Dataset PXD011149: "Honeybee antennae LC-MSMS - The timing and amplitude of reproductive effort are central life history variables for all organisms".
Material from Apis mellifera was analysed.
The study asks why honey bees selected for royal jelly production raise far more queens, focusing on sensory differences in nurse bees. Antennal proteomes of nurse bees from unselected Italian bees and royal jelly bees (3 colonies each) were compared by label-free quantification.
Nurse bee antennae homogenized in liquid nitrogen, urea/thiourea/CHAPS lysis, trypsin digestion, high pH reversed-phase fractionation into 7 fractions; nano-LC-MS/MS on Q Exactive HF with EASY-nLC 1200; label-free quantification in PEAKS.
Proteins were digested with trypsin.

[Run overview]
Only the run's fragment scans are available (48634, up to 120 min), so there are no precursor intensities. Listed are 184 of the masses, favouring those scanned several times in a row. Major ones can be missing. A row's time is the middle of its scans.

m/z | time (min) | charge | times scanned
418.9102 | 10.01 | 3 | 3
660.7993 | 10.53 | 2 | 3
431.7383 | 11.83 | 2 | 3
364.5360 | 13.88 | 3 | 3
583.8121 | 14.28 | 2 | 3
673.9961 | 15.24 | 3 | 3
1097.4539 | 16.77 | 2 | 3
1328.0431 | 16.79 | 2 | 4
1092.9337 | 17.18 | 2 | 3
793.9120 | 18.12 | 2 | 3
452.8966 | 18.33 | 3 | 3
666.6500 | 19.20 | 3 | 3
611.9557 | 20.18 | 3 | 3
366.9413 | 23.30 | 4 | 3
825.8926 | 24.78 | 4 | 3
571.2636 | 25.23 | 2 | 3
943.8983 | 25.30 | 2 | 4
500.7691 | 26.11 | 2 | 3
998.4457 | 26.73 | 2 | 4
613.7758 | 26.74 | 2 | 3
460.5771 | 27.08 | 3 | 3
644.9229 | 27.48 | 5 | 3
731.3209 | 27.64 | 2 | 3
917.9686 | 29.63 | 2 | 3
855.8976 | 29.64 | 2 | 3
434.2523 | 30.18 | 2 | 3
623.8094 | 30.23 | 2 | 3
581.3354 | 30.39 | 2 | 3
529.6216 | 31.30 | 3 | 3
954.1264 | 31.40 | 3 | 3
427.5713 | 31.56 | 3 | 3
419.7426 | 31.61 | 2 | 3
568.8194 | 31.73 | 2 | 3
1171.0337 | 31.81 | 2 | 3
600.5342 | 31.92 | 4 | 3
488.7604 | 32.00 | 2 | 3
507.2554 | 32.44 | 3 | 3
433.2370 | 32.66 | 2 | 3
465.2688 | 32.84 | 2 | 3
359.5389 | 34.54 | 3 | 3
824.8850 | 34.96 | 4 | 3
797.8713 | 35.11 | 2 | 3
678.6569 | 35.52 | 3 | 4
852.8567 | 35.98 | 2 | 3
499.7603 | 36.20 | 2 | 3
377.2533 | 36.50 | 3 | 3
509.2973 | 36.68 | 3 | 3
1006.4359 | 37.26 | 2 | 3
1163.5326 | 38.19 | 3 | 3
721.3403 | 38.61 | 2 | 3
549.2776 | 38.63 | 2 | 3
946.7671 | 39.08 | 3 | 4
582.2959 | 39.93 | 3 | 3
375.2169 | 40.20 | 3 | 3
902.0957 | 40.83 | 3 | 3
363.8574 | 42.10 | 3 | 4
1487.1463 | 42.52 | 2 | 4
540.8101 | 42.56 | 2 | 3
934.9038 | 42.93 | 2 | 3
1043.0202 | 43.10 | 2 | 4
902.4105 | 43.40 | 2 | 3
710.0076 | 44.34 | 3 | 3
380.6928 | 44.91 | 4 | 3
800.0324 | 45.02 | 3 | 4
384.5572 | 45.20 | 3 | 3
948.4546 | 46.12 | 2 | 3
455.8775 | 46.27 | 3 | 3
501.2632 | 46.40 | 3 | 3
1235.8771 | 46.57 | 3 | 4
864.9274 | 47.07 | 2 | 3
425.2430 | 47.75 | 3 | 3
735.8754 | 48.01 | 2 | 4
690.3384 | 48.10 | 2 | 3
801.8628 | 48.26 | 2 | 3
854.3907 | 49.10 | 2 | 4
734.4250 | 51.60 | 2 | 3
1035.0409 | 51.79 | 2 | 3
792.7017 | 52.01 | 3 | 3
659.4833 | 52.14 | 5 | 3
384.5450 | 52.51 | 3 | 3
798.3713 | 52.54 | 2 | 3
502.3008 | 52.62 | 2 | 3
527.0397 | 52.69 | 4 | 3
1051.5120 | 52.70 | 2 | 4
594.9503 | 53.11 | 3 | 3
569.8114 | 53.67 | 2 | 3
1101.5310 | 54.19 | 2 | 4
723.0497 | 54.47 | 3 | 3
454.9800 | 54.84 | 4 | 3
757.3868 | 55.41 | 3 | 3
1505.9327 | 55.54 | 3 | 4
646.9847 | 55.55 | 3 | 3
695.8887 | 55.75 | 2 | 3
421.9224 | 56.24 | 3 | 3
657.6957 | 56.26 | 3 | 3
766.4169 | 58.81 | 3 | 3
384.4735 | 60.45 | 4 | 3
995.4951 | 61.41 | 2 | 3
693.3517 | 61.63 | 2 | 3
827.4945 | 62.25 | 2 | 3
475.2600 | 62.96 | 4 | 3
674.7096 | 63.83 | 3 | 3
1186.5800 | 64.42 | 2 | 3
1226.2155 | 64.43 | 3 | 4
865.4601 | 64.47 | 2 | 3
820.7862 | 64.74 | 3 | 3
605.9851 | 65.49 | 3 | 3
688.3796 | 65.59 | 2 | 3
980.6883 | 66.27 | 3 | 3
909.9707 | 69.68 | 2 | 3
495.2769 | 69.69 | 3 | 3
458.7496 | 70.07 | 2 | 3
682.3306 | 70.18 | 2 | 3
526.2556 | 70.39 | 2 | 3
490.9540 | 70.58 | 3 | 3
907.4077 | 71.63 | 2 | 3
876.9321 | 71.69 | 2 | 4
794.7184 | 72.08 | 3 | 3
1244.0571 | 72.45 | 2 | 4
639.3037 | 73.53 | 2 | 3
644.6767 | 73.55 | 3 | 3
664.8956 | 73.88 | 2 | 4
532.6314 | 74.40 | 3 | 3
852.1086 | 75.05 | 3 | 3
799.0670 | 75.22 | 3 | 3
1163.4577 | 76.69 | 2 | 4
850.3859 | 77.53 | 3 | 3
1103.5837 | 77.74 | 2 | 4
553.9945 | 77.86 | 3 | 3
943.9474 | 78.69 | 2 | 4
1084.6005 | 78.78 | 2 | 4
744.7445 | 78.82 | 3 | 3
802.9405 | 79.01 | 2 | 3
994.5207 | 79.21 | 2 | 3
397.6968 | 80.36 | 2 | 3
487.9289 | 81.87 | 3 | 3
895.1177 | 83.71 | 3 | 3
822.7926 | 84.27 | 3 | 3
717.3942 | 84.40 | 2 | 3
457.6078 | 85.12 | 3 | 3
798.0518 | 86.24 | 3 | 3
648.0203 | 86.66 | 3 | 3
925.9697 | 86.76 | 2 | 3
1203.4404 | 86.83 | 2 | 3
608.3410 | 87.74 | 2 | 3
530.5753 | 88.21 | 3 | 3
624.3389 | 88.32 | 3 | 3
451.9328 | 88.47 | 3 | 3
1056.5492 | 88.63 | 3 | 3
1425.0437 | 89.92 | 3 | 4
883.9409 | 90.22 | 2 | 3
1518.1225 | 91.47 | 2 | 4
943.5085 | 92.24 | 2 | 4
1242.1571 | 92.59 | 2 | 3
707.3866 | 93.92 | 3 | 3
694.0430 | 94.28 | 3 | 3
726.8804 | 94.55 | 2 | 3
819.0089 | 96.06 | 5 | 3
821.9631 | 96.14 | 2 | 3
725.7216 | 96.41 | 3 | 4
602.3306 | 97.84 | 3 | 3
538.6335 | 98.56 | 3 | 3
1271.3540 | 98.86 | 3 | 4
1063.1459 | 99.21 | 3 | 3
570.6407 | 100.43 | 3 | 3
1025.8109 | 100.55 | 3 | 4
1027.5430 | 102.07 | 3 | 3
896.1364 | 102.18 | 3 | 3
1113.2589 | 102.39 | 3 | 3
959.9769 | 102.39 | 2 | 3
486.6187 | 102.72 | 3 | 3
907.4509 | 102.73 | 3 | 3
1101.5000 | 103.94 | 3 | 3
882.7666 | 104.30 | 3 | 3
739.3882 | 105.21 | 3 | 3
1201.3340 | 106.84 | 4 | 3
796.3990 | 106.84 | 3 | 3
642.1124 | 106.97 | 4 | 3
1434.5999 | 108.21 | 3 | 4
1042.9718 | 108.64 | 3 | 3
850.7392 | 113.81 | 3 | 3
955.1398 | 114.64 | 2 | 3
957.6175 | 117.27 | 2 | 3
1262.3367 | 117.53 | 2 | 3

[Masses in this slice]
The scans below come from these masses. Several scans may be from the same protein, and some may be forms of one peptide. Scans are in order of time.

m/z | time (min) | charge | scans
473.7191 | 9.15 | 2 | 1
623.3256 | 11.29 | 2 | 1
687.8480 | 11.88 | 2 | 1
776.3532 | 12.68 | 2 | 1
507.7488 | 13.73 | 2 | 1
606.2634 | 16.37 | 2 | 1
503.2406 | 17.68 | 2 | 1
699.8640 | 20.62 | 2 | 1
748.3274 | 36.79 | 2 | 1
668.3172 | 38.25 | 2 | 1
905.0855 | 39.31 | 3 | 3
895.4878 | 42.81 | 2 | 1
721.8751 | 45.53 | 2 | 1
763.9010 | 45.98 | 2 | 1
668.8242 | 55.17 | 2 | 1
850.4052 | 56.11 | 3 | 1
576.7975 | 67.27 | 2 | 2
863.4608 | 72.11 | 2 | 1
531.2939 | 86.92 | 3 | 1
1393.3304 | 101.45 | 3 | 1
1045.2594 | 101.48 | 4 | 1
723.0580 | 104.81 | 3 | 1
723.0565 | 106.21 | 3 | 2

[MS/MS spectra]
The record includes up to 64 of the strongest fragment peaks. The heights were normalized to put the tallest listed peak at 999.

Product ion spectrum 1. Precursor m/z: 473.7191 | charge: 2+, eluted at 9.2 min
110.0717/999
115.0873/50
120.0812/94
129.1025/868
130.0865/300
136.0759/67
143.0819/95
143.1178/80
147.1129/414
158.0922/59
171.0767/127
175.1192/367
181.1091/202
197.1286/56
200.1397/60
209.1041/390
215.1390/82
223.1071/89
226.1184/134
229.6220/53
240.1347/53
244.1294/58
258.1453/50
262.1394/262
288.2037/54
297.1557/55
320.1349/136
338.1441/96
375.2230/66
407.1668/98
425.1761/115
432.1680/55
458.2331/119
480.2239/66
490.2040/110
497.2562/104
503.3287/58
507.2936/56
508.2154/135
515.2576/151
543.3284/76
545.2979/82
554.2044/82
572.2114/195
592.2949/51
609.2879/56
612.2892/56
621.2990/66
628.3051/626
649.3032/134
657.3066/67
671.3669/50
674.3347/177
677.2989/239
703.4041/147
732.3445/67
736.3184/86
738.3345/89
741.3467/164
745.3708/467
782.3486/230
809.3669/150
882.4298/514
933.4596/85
Matched peaks: 147.1129 y(1), 262.1394 y(2), 375.2230 y(3), 609.2879 y(5), 738.3345 y(6), 809.3669 y(7), 209.1041 b(2), 338.1441 b(3), 425.1761 b(4), 572.2114 b(5), 129.1025 y(1)-18, 130.0865 y(1)-17, 244.1294 y(2)-18, 674.3347 y(6)-64, 745.3708 y(7)-64, 320.1349 b(3)-18, 407.1668 b(4)-18, 508.2154 b(5)-64, 554.2044 b(5)-18, 621.2990 b(6)-64, 181.1091 a(2), 110.0717 imm(H)
Potential peptides:
  HAESM[Oxidation]IDK	99%

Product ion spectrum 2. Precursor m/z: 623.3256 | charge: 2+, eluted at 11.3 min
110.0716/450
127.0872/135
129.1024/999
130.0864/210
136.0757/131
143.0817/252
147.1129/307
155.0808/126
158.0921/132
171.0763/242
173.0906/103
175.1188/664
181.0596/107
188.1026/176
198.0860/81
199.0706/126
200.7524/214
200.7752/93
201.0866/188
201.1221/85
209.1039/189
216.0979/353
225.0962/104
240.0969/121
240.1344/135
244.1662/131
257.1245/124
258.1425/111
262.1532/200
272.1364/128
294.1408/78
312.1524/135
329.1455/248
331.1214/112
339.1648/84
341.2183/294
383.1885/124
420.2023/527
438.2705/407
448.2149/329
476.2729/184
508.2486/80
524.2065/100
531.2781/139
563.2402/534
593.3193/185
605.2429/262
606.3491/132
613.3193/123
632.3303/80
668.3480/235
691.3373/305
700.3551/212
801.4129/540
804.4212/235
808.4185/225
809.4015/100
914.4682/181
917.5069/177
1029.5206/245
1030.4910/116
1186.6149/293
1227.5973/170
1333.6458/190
Matched peaks: 175.1188 y(1), 262.1532 y(2), 448.2149 y(4), 563.2402 y(5), 691.3373 y(6), 804.4212 y(7), 917.5069 y(8), 201.0866 b(2), 329.1455 b(3), 158.0921 y(1)-17, 173.0906 a(2)
Potential peptides:
  AEQLLKN[Deamidated]GESR	99%

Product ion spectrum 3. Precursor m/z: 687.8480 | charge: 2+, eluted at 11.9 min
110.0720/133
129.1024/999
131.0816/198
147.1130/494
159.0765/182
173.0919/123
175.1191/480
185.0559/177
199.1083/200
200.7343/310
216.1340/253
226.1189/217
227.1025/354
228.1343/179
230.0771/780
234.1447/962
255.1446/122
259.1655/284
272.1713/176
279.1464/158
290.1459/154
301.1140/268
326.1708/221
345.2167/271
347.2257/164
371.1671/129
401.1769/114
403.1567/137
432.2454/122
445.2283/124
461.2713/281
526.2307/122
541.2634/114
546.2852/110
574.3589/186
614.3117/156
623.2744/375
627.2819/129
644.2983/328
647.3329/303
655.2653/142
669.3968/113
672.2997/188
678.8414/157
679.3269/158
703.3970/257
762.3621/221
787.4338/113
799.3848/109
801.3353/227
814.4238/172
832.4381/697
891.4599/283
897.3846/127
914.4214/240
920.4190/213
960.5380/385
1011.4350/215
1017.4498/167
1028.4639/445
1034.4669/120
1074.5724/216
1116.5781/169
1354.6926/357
Matched peaks: 147.1130 y(1), 234.1447 y(2), 347.2257 y(3), 461.2713 y(4), 574.3589 y(5), 703.3970 y(6), 832.4381 y(7), 960.5380 y(8), 1074.5724 y(9), 230.0771 b(2), 301.1140 b(3), 672.2997 b(6), 801.3353 b(7), 401.1769 b(7)^2+, 914.4214 b(8), 1028.4639 b(9), 129.1024 y(1)-18, 216.1340 y(2)-18, 814.4238 y(7)-18, 526.2307 b(5)-17, 655.2653 b(6)-17, 897.3846 b(8)-17, 1011.4350 b(9)-17, 644.2983 a(6), 678.8414 parent-18^2+, 679.3269 parent-17^2+, 228.1343 int. LN
Potential peptides:
  DNANKEELNISK	99%

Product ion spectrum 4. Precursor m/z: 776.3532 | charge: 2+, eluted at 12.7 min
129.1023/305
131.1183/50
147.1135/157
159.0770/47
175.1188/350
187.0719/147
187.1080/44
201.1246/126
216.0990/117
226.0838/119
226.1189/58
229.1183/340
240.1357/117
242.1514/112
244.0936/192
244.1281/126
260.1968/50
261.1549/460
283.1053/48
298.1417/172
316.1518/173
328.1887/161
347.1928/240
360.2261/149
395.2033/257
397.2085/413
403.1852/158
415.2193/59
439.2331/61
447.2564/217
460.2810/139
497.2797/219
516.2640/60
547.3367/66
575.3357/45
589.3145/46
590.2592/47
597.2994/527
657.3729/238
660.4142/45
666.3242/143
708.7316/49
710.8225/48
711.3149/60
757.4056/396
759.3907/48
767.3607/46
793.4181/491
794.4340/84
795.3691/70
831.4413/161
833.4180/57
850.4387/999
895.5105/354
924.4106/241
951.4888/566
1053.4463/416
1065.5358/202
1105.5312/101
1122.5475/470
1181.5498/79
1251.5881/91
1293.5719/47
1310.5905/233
Matched peaks: 175.1188 y(1), 439.2331 y(3), 597.2994 y(5), 793.4181 y(7), 397.2085 y(7)^2+, 850.4387 y(8), 951.4888 y(9), 1065.5358 y(10), 1122.5475 y(11), 1251.5881 y(12), 187.0719 b(2), 833.4180 y(8)-17, 1105.5312 y(11)-17, 283.1053 b(3)-18, 159.0770 a(2), 767.3607 parent-18^2+
Potential peptides:
  GENEGNTGPVGTTYR	99%

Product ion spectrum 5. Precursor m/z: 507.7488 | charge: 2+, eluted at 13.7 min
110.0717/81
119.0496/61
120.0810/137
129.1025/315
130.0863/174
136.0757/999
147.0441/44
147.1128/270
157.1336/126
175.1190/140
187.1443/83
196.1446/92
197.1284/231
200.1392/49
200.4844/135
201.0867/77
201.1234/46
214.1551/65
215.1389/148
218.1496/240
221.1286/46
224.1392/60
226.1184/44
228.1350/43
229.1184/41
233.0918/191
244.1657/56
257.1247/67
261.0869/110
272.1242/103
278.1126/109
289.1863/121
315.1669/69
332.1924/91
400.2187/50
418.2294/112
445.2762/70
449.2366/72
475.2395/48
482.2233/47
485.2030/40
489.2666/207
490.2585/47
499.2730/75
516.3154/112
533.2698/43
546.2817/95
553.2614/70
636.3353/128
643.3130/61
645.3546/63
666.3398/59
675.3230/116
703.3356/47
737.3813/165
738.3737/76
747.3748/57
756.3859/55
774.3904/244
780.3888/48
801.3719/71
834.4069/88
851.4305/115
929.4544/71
Matched peaks: 147.1128 y(1), 218.1496 y(2), 289.1863 y(3), 418.2294 y(4), 489.2666 y(5), 636.3353 y(6), 737.3813 y(7), 851.4305 y(8), 278.1126 b(2), 129.1025 y(1)-18, 130.0863 y(1)-17, 200.1392 y(2)-18, 201.1234 y(2)-17, 400.2187 y(4)-18, 834.4069 y(8)-17, 261.0869 b(2)-17, 201.0867 int. AE, 272.1242 int. AEA, 120.0810 imm(F), 136.0757 imm(Y)
Potential peptides:
  YNTFAEAAK	99%
Likely interfering peptide: QLEEALNAK, charge 2, m/z 508.28; its peaks: 332.1924 y(3), 445.2762 y(4), 516.3154 y(5), 645.3546 y(6)

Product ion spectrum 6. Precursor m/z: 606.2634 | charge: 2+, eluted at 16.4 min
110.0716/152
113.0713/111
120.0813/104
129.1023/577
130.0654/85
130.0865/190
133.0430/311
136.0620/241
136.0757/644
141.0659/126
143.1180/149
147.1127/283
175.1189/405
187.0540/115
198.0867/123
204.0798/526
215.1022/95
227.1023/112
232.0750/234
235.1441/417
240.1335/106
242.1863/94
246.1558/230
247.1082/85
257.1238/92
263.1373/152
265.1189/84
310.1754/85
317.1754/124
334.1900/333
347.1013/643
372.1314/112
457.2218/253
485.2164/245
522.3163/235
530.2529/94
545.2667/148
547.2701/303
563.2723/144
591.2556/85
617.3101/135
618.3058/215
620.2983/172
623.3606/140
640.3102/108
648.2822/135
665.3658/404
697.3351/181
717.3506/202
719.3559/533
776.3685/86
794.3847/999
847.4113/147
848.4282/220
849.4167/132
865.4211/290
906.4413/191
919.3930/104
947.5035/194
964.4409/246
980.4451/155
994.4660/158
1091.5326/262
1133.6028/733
Matched peaks: 147.1127 y(1), 310.1754 y(2), 640.3102 y(5), 697.3351 y(6), 794.3847 y(7), 865.4211 y(8), 980.4451 y(9), 232.0750 b(2), 347.1013 b(3), 129.1023 y(1)-18, 130.0865 y(1)-17, 133.0430 a(1), 204.0798 a(2), 372.1314 int. PGC[Carbamidomethyl]G, 485.2164 int. PGC[Carbamidomethyl]GL, 648.2822 int. PGC[Carbamidomethyl]GLY, 136.0757 imm(Y)
Potential peptides:
  C[Carbamidomethyl]ADAPGC[Carbamidomethyl]GLYK	99%

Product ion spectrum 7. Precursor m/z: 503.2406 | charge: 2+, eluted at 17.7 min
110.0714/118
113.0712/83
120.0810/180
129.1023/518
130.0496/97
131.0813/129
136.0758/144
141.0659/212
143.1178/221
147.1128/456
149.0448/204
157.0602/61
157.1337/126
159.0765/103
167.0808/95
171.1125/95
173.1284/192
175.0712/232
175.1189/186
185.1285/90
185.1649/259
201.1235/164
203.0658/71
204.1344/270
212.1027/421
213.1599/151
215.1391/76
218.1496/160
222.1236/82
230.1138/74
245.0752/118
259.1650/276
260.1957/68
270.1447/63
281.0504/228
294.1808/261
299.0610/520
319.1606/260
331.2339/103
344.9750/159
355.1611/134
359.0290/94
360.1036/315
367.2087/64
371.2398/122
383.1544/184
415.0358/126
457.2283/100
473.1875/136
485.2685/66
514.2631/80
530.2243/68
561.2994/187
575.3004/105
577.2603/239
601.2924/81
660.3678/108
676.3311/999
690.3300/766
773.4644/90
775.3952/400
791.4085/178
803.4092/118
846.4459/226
Matched peaks: 147.1128 y(1), 218.1496 y(2), 331.2339 y(3), 575.3004 y(5), 690.3300 y(6), 803.4092 y(7), 203.0658 b(2), 129.1023 y(1)-18, 201.1235 y(2)-17, 175.0712 a(2)
Potential peptides:
  DSIDEDIAK	99%

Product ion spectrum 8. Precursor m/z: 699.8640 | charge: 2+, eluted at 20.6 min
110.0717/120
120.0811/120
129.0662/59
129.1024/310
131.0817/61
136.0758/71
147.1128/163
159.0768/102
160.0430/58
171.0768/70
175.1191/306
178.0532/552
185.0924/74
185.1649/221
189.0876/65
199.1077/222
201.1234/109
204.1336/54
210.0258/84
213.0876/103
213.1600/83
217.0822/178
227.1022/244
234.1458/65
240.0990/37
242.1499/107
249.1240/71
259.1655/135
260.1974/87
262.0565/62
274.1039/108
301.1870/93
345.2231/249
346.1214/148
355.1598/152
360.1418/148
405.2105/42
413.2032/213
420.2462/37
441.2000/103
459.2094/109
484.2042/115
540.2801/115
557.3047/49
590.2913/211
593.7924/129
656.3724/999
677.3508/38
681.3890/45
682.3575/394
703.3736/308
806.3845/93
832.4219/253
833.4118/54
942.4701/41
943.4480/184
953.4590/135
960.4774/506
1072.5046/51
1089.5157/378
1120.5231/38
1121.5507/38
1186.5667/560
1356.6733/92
Matched peaks: 175.1191 y(1), 405.2105 y(3), 590.2913 y(5), 703.3736 y(6), 832.4219 y(7), 960.4774 y(8), 1089.5157 y(9), 1186.5667 y(10), 593.7924 y(10)^2+, 213.1600 b(2), 942.4701 y(8)-18, 943.4480 y(8)-17, 185.1649 a(2), 355.1598 int. PEQ, 484.2042 int. PEQE
Potential peptides:
  VIPEQEINATER	99%

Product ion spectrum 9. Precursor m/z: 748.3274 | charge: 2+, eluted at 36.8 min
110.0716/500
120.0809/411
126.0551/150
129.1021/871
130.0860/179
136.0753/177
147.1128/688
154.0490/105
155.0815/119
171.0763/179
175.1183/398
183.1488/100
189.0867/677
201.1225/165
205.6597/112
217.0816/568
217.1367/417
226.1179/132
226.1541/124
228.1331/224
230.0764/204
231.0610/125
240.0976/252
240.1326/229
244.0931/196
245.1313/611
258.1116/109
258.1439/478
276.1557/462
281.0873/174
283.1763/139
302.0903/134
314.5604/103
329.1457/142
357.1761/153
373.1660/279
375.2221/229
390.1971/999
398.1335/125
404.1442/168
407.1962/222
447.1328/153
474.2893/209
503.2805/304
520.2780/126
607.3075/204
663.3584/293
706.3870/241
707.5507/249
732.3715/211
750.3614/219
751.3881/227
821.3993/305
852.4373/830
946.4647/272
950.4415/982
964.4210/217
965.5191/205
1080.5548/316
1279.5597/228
Matched peaks: 147.1128 y(1), 276.1557 y(2), 407.1962 y(3), 520.2780 y(4), 607.3075 y(5), 821.3993 y(7), 950.4415 y(8), 1279.5597 y(11), 217.0816 b(2), 447.1328 b(4), 129.1021 y(1)-18, 130.0860 y(1)-17, 258.1439 y(2)-18, 189.0867 a(2)
Potential peptides:
  SEDDVEVDSIMEK	99%
Likely interfering peptide: DNGGADITNYVVEK, charge 2, m/z 747.86; its peaks: 230.0764 b(2), 375.2221 y(3), 474.2893 y(4), 852.4373 y(7), 965.5191 y(8), 1080.5548 y(9)

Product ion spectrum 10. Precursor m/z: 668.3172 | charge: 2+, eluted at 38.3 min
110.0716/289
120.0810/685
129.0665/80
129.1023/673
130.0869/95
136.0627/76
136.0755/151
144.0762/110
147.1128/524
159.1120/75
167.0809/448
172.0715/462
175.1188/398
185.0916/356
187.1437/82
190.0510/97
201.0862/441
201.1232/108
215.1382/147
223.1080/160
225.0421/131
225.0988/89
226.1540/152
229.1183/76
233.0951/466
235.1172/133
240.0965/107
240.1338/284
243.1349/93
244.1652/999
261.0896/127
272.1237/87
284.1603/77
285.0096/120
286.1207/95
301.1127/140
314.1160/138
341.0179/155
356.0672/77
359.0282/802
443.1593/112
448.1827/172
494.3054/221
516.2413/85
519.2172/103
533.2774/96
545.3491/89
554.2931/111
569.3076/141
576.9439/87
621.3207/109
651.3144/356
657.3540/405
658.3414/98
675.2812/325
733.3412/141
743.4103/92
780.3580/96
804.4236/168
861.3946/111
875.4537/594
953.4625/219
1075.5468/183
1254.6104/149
Matched peaks: 147.1128 y(1), 244.1652 y(2), 657.3540 y(6), 804.4236 y(7), 875.4537 y(8), 1075.5468 y(10), 261.0896 b(2), 129.1023 y(1)-18, 130.0869 y(1)-17, 226.1540 y(2)-18, 314.1160 b(3)-18, 443.1593 b(4)-18, 233.0951 a(2), 272.1237 int. AEA, 301.1127 int. GNE, 448.1827 int. FGNE, 120.0810 imm(F)
Potential peptides:
  EMAEAFGNEIPK	99%

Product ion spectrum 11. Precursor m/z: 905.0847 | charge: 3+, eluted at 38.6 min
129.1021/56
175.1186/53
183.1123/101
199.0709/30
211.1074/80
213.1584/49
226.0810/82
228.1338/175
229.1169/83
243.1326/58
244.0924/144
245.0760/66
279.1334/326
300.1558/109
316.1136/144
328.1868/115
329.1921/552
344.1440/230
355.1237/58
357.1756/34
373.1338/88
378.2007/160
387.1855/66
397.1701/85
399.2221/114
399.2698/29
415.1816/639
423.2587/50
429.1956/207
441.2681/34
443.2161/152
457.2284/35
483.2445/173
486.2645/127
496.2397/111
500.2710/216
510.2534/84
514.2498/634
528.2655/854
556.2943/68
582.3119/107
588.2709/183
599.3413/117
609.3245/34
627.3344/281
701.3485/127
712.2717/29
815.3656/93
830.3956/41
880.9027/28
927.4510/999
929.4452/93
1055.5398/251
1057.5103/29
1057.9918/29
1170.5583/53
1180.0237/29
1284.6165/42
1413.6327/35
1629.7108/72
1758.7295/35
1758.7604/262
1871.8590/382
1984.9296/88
Matched peaks: 175.1186 y(1), 329.1921 y(3), 588.2709 y(6), 701.3485 y(7), 830.3956 y(8), 927.4510 y(9), 1055.5398 y(10), 528.2655 y(10)^2+, 1170.5583 y(11), 1284.6165 y(12), 1413.6327 y(13), 1629.7108 y(15), 815.3656 y(15)^2+, 1758.7604 y(16), 1871.8590 y(17), 1984.9296 y(18), 1057.5103 y(19)^2+, 228.1338 b(2), 357.1756 b(3), 211.1074 b(2)-17, 712.2717 b(6)-17, 300.1558 int. EIG, 355.1237 int. ENE-18, 373.1338 int. ENE, 387.1855 int. EIGS
Potential peptides:
  LNENEEIIESEENDKPEIGSDGPR	99%

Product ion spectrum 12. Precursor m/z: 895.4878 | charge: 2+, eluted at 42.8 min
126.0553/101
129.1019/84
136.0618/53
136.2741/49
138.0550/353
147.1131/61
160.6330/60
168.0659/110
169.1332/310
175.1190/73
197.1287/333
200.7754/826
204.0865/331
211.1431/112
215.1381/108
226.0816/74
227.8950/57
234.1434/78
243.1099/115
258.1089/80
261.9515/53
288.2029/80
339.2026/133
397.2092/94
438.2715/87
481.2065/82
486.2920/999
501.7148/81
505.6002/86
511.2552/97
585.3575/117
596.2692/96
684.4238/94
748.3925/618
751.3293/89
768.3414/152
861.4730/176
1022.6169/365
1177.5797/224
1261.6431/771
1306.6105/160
Matched peaks: no assignments
Potential peptides: none found

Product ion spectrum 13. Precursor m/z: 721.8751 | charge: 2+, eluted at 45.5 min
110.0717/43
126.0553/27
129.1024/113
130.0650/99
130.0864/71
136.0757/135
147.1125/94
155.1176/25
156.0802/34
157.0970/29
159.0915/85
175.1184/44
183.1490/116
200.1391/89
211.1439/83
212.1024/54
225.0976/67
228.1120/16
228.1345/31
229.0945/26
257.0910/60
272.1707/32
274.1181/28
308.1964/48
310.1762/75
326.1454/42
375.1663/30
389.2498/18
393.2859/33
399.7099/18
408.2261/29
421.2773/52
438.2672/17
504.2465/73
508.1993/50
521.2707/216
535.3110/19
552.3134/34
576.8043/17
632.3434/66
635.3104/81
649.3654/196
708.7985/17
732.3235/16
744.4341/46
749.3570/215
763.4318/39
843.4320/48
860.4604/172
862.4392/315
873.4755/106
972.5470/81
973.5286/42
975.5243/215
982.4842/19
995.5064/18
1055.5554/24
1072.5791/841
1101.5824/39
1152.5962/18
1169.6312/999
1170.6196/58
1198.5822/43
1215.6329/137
Matched peaks: 147.1125 y(1), 310.1762 y(2), 521.2707 y(4), 635.3104 y(5), 749.3570 y(6), 862.4392 y(7), 975.5243 y(8), 1072.5791 y(9), 1169.6312 y(10), 274.1181 b(2), 129.1024 y(1)-18, 130.0864 y(1)-17, 504.2465 y(4)-17, 732.3235 y(6)-17, 1055.5554 y(9)-17, 1152.5962 y(10)-17, 576.8043 y(10)-17^2+, 183.1490 int. PL-28, 200.1391 int. IN-28, 211.1439 int. PL, 212.1024 int. NP, 228.1345 int. IN, 229.0945 int. NN, 308.1964 int. PPL, 326.1454 int. NNP, 375.1663 int. PNY, 421.2773 int. PPLI, 438.2672 int. PLIN, 552.3134 int. PLINN, 649.3654 int. PPLINN, 136.0757 imm(Y), 159.0915 imm(W)
Potential peptides:
  WSPPLINNPNYK	99%

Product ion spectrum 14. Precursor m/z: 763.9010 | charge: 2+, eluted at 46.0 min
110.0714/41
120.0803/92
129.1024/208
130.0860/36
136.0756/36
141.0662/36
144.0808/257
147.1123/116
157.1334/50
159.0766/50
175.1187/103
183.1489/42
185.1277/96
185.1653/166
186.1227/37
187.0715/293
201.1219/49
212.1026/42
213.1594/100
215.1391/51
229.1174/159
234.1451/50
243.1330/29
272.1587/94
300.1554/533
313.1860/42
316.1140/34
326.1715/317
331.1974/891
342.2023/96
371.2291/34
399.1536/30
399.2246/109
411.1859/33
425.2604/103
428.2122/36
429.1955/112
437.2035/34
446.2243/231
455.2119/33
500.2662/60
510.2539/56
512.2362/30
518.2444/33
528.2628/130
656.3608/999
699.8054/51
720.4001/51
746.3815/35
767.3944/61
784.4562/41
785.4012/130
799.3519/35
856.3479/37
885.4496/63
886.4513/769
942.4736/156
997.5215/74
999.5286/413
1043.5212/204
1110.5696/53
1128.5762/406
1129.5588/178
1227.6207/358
Matched peaks: 147.1123 y(1), 234.1451 y(2), 331.1974 y(3), 446.2243 y(4), 656.3608 y(6), 785.4012 y(7), 886.4513 y(8), 999.5286 y(9), 500.2662 y(9)^2+, 1128.5762 y(10), 187.0715 b(2), 300.1554 b(3), 399.2246 b(4), 528.2628 b(5), 129.1024 y(1)-18, 130.0860 y(1)-17, 313.1860 y(3)-18, 428.2122 y(4)-18, 429.1955 y(4)-17, 767.3944 y(7)-18, 1110.5696 y(10)-18, 510.2539 b(5)-18, 159.0766 a(2), 272.1587 a(3), 371.2291 a(4), 185.1653 int. IV-28, 201.1219 int. VE-28, 213.1594 int. IV, 215.1391 int. IT, 229.1174 int. VE, 243.1330 int. EI, 326.1715 int. PID, 342.2023 int. EIV, 455.2119 int. EPID
Potential peptides:
  GEIVEITEPIDPSK	99%

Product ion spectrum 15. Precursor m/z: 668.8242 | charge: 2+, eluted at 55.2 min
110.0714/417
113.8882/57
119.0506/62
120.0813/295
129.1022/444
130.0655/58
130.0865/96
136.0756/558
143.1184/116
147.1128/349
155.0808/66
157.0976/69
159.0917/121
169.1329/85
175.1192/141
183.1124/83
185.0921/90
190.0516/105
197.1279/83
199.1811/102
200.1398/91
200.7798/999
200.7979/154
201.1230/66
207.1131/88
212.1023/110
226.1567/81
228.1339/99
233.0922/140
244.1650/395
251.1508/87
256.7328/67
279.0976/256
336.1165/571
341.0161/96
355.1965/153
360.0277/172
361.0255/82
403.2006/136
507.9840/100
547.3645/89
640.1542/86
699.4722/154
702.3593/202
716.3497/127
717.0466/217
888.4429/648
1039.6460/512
Matched peaks: 147.1128 y(1), 244.1650 y(2), 702.3593 y(6), 888.4429 y(7), 279.0976 b(2), 336.1165 b(3), 129.1022 y(1)-18, 130.0865 y(1)-17, 226.1567 y(2)-18, 355.1965 y(3)-18, 136.0756 imm(Y), 159.0917 imm(W)
Potential peptides:
  YDGIWSIEEPK	99%

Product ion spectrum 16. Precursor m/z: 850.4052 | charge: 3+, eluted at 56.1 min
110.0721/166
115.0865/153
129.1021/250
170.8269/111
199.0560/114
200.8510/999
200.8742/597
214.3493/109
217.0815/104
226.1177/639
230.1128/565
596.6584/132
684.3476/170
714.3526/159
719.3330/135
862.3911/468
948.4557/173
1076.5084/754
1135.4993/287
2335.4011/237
Matched peaks: 862.3911 y(7), 1135.4993 y(9), 230.1128 b(2), 714.3526 b(6), 948.4557 b(8), 1076.5084 b(9), 129.1021 y(1)-18, 217.0815 int. SE, 226.1177 int. QP, 110.0721 imm(H)
Potential peptides:
  TQYALHSFQPQLSWSEENQQK	90%

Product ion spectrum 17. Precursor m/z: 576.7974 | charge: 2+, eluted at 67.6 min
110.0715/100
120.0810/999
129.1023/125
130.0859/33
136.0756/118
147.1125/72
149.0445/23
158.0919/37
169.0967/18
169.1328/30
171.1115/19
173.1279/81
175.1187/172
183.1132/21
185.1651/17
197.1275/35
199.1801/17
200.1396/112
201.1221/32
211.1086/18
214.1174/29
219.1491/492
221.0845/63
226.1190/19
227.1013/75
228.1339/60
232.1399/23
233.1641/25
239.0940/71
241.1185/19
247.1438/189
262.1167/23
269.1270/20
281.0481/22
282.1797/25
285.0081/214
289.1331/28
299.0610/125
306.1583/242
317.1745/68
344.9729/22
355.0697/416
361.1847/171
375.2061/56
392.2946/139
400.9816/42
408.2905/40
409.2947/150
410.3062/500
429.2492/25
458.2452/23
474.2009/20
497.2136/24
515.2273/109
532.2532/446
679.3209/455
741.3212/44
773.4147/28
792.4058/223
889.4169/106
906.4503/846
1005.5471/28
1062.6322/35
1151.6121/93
Matched peaks: 175.1187 y(1), 306.1583 y(2), 532.2532 y(4), 679.3209 y(5), 792.4058 y(6), 906.4503 y(7), 247.1438 b(2), 361.1847 b(3), 158.0919 y(1)-17, 289.1331 y(2)-17, 515.2273 y(4)-17, 889.4169 y(7)-17, 219.1491 a(2), 200.1396 int. NL-28, 214.1174 int. VN, 227.1013 int. PE, 228.1339 int. NL, 120.0810 imm(F)
Potential peptides:
  FVNLFPEMR	99%

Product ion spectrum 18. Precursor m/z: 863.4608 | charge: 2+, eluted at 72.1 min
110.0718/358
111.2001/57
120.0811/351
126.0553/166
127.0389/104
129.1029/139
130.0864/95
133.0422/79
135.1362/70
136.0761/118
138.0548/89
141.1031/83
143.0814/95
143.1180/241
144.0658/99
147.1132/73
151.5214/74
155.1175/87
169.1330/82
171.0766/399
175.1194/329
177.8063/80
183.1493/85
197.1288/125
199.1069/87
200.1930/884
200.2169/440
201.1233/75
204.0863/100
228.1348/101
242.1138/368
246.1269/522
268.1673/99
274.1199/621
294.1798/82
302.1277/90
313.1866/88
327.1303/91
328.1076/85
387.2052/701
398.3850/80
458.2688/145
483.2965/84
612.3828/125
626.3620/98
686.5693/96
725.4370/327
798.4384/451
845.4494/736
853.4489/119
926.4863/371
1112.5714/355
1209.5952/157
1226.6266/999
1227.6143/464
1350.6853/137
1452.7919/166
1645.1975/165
Matched peaks: 175.1194 y(1), 612.3828 y(6), 798.4384 y(8), 1112.5714 y(10), 1226.6266 y(11), 1452.7919 y(13), 274.1199 b(2), 387.2052 b(3), 1209.5952 y(11)-17, 133.0422 a(1), 246.1269 a(2)
Potential peptides:
  C[Carbamidomethyl]LLINWQGEGAPIVR	99%

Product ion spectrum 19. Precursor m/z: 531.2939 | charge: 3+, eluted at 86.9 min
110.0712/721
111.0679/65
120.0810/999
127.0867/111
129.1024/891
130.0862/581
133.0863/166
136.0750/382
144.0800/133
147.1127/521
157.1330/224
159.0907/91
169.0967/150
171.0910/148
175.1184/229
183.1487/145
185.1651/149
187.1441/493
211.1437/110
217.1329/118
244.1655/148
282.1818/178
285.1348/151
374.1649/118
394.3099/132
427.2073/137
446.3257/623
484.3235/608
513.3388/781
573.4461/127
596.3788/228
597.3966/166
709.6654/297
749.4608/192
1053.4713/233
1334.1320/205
Matched peaks: no assignments
Potential peptides: unknown

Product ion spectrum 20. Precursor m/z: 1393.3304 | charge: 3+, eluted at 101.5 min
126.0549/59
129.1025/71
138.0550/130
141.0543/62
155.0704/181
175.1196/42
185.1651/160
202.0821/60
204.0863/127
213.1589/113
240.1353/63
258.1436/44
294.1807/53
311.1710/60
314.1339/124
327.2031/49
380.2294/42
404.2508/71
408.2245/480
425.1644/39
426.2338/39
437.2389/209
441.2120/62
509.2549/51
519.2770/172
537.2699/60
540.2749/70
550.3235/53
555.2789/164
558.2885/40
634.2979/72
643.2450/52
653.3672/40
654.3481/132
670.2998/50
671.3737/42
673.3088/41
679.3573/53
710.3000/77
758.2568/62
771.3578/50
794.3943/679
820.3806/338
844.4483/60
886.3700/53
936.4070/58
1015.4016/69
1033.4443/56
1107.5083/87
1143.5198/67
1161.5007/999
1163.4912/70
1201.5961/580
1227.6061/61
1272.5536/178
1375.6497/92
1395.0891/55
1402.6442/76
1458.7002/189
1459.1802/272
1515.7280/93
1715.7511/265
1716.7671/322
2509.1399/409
Matched peaks: 404.2508 y(3), 519.2770 y(4), 634.2979 y(5), 820.3806 y(6), 1161.5007 y(9), 1402.6442 y(11), 1715.7511 y(14), 2509.1399 y(21), 1458.7002 y(25)^2+, 213.1589 b(2), 327.2031 b(3), 558.2885 b(6), 671.3737 b(7), 129.1025 y(1)-18, 258.1436 y(2)-18, 1272.5536 y(10)-17, 540.2749 b(6)-18, 653.3672 b(7)-18, 654.3481 b(7)-17, 185.1651 a(2), 294.1807 int. PPV, 311.1710 int. PVN, 314.1339 int. DPT, 408.2245 int. PPVN, 437.2389 int. PPLE, 550.3235 int. PPLEI, 555.2789 int. PTDIQ, 758.2568 int. PEDWDD, 1716.7671 y(14) isotope
Potential peptides:
  IVNSGSLLDDFTPPVNPPLEIEDPTDIQPEDWDDKEK	90%

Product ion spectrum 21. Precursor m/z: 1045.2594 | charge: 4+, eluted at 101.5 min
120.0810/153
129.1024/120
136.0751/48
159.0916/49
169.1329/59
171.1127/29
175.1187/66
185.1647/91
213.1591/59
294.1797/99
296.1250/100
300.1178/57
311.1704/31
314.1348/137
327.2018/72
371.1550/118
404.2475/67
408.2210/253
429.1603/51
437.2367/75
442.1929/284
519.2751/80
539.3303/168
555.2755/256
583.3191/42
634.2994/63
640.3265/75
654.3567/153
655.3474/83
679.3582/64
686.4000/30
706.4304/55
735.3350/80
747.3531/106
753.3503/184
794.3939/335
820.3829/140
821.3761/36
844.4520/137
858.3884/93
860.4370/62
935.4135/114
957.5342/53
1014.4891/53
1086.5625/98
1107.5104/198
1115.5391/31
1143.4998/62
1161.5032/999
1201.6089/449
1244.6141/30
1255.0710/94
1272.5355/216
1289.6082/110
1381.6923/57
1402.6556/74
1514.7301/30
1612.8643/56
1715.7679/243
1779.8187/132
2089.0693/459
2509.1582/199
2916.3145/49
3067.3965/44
The same neutral mass as scan 20, at another charge and at about the same time. The peaks in common include that scan's y(3), y(4), y(5), y(6), y(9), y(11), y(14) and y(21).
Matched peaks: 404.2475 y(3), 519.2751 y(4), 634.2994 y(5), 820.3829 y(6), 935.4135 y(7), 1161.5032 y(9), 1402.6556 y(11), 1715.7679 y(14), 858.3884 y(14)^2+, 2509.1582 y(21), 1255.0710 y(21)^2+, 213.1591 b(2), 327.2018 b(3), 129.1024 y(1)-18, 1143.4998 y(9)-18, 1272.5355 y(10)-17, 1244.6141 b(12)-18, 185.1647 a(2), 294.1797 int. PPV, 296.1250 int. DPT-18, 311.1704 int. PVN, 314.1348 int. DPT, 408.2210 int. PPVN, 429.1603 int. DPTD, 437.2367 int. PPLE, 555.2755 int. PTDIQ, 120.0810 imm(F), 159.0916 imm(W)
Potential peptides:
  IVNSGSLLDDFTPPVNPPLEIEDPTDIQPEDWDDKEK	90%

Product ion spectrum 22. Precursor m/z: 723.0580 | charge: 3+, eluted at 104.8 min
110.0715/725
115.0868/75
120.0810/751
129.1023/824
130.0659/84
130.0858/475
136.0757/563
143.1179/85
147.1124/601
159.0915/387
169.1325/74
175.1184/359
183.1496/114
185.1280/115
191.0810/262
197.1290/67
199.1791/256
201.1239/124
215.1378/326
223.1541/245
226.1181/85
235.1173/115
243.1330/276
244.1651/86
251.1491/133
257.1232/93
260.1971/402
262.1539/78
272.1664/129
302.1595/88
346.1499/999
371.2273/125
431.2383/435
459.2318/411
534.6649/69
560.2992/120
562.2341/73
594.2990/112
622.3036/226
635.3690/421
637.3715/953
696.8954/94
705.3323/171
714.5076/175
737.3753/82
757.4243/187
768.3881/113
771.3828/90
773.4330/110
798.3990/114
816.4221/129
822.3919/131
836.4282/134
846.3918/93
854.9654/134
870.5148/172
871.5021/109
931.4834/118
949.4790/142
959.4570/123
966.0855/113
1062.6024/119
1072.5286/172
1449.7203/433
Matched peaks: 147.1124 y(1), 260.1971 y(2), 737.3753 y(6), 949.4790 y(8), 773.4330 y(13)^2+, 854.9654 y(14)^2+, 346.1499 b(3), 459.2318 b(4), 622.3036 b(5), 836.4282 b(7), 1062.6024 b(9), 816.4221 b(14)^2+, 129.1023 y(1)-18, 130.0858 y(1)-17, 371.2273 y(3)-18, 191.0810 b(2)-18, 705.3323 b(6)-18, 431.2383 a(4), 594.2990 a(5), 197.1290 int. TL-18, 215.1378 int. TL, 223.1541 int. HL-28, 235.1173 int. PH, 243.1330 int. EI, 251.1491 int. HL, 110.0715 imm(H), 120.0810 imm(F), 136.0757 imm(Y)
Potential peptides:
  [Gln->pyro-Glu]-QPHLYTLIIRPDNSFEIK	99%

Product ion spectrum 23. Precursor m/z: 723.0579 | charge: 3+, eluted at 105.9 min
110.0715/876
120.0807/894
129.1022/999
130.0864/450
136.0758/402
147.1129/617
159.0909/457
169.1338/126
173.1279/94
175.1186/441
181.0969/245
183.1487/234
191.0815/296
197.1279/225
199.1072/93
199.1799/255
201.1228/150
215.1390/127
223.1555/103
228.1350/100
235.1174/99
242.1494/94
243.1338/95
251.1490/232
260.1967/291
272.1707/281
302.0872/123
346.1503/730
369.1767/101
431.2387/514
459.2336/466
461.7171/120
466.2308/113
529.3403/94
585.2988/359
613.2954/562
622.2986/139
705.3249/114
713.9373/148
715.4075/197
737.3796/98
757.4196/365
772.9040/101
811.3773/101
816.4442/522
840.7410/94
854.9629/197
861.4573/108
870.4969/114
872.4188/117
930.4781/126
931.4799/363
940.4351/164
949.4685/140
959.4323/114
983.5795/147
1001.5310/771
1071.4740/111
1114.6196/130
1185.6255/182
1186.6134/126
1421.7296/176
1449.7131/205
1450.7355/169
The same precursor as scan 22. Recurring here: that scan's b(3), b(4), b(5), y(1), y(2), y(6), y(8) and y(14)^2+.
Matched peaks: 147.1129 y(1), 260.1967 y(2), 737.3796 y(6), 949.4685 y(8), 854.9629 y(14)^2+, 346.1503 b(3), 459.2336 b(4), 622.2986 b(5), 772.9040 b(13)^2+, 129.1022 y(1)-18, 130.0864 y(1)-17, 466.2308 y(8)-18^2+, 191.0815 b(2)-18, 705.3249 b(6)-18, 181.0969 a(2), 431.2387 a(4), 110.0715 imm(H), 120.0807 imm(F), 136.0758 imm(Y)
Potential peptides:
  [Gln->pyro-Glu]-QPHLYTLIIRPDNSFEIK	99%

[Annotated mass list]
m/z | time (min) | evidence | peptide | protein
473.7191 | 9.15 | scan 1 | HAESM[Oxidation]IDK | FUN14 domain-containing protein 1 isoform X1 (A0A7M7GAA5)
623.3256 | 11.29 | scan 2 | AEQLLKN[Deamidated]GESR | FUN14 domain-containing protein 1 isoform X1 (A0A7M7GAA5)
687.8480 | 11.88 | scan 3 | DNANKEELNISK | FUN14 domain-containing protein 1 isoform X1 (A0A7M7GAA5)
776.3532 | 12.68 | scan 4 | GENEGNTGPVGTTYR | Drebrin-like protein (A0A7M7R3S1)
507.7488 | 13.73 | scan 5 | YNTFAEAAK | Carbonic anhydrase (A0A7M7R5J4)
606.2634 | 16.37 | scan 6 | C[Carbamidomethyl]ADAPGC[Carbamidomethyl]GLYK | Calnexin isoform X1 (A0A7M7GL57)
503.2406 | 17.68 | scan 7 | DSIDEDIAK | Calnexin isoform X1 (A0A7M7GL57)
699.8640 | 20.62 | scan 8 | VIPEQEINATER | Drebrin-like protein (A0A7M7R3S1)
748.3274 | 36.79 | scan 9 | SEDDVEVDSIMEK | Drebrin-like protein (A0A7M7R3S1)
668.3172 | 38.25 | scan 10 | EMAEAFGNEIPK | AP-2 complex subunit alpha (A0A7M7R6R9)
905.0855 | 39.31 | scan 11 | LNENEEIIESEENDKPEIGSDGPR | Calnexin isoform X1 (A0A7M7GL57)
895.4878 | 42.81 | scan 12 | unlabelled | -
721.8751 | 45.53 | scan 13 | WSPPLINNPNYK | Calnexin isoform X1 (A0A7M7GL57)
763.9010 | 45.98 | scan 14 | GEIVEITEPIDPSK | Carbonic anhydrase (A0A7M7R5J4)
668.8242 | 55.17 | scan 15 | YDGIWSIEEPK | Calnexin isoform X1 (A0A7M7GL57)
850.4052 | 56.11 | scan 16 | TQYALHSFQPQLSWSEENQQK | AP-2 complex subunit alpha (A0A7M7R6R9)
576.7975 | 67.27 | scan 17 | FVNLFPEMR | AP-2 complex subunit alpha (A0A7M7R6R9)
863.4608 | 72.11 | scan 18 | C[Carbamidomethyl]LLINWQGEGAPIVR | Drebrin-like protein (A0A7M7R3S1)
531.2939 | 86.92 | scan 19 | unlabelled | -
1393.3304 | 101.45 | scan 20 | IVNSGSLLDDFTPPVNPPLEIEDPTDIQPEDWDDKEK | Calnexin isoform X1 (A0A7M7GL57)
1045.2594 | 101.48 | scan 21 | IVNSGSLLDDFTPPVNPPLEIEDPTDIQPEDWDDKEK | Calnexin isoform X1 (A0A7M7GL57)
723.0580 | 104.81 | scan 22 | [Gln->pyro-Glu]-QPHLYTLIIRPDNSFEIK | Calnexin isoform X1 (A0A7M7GL57)
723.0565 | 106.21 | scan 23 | [Gln->pyro-Glu]-QPHLYTLIIRPDNSFEIK | Calnexin isoform X1 (A0A7M7GL57)

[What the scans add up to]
- Scans 1, 2 and 3: 3 peptides of FUN14 domain-containing protein 1 isoform X1 (412864, A0A7M7GAA5). These scans cover residues 32-51 and 150-160 of its 200 residues.
- Scans 4, 8, 9 and 18: 4 peptides of Drebrin-like protein (LOC409548, A0A7M7R3S1). These scans cover residues 79-93, 119-131, 147-161 and 163-174 of its 473 residues.
- Scans 5 and 14: 2 peptides of Carbonic anhydrase (408827, A0A7M7R5J4). These scans cover residues 132-140 and 175-188 of its 273 residues.
- Scans 6, 7, 11, 13, 15, 20, 21, 22 and 23: 7 peptides of Calnexin isoform X1 (552528, A0A7M7GL57). These scans cover residues 71-90, 215-232, 237-273, 341-351, 364-375 and 572-595 of its 602 residues.
- Scans 10, 16 and 17: 3 peptides of AP-2 complex subunit alpha (411147, A0A7M7R6R9). These scans cover residues 141-152, 548-556 and 743-763 of its 937 residues.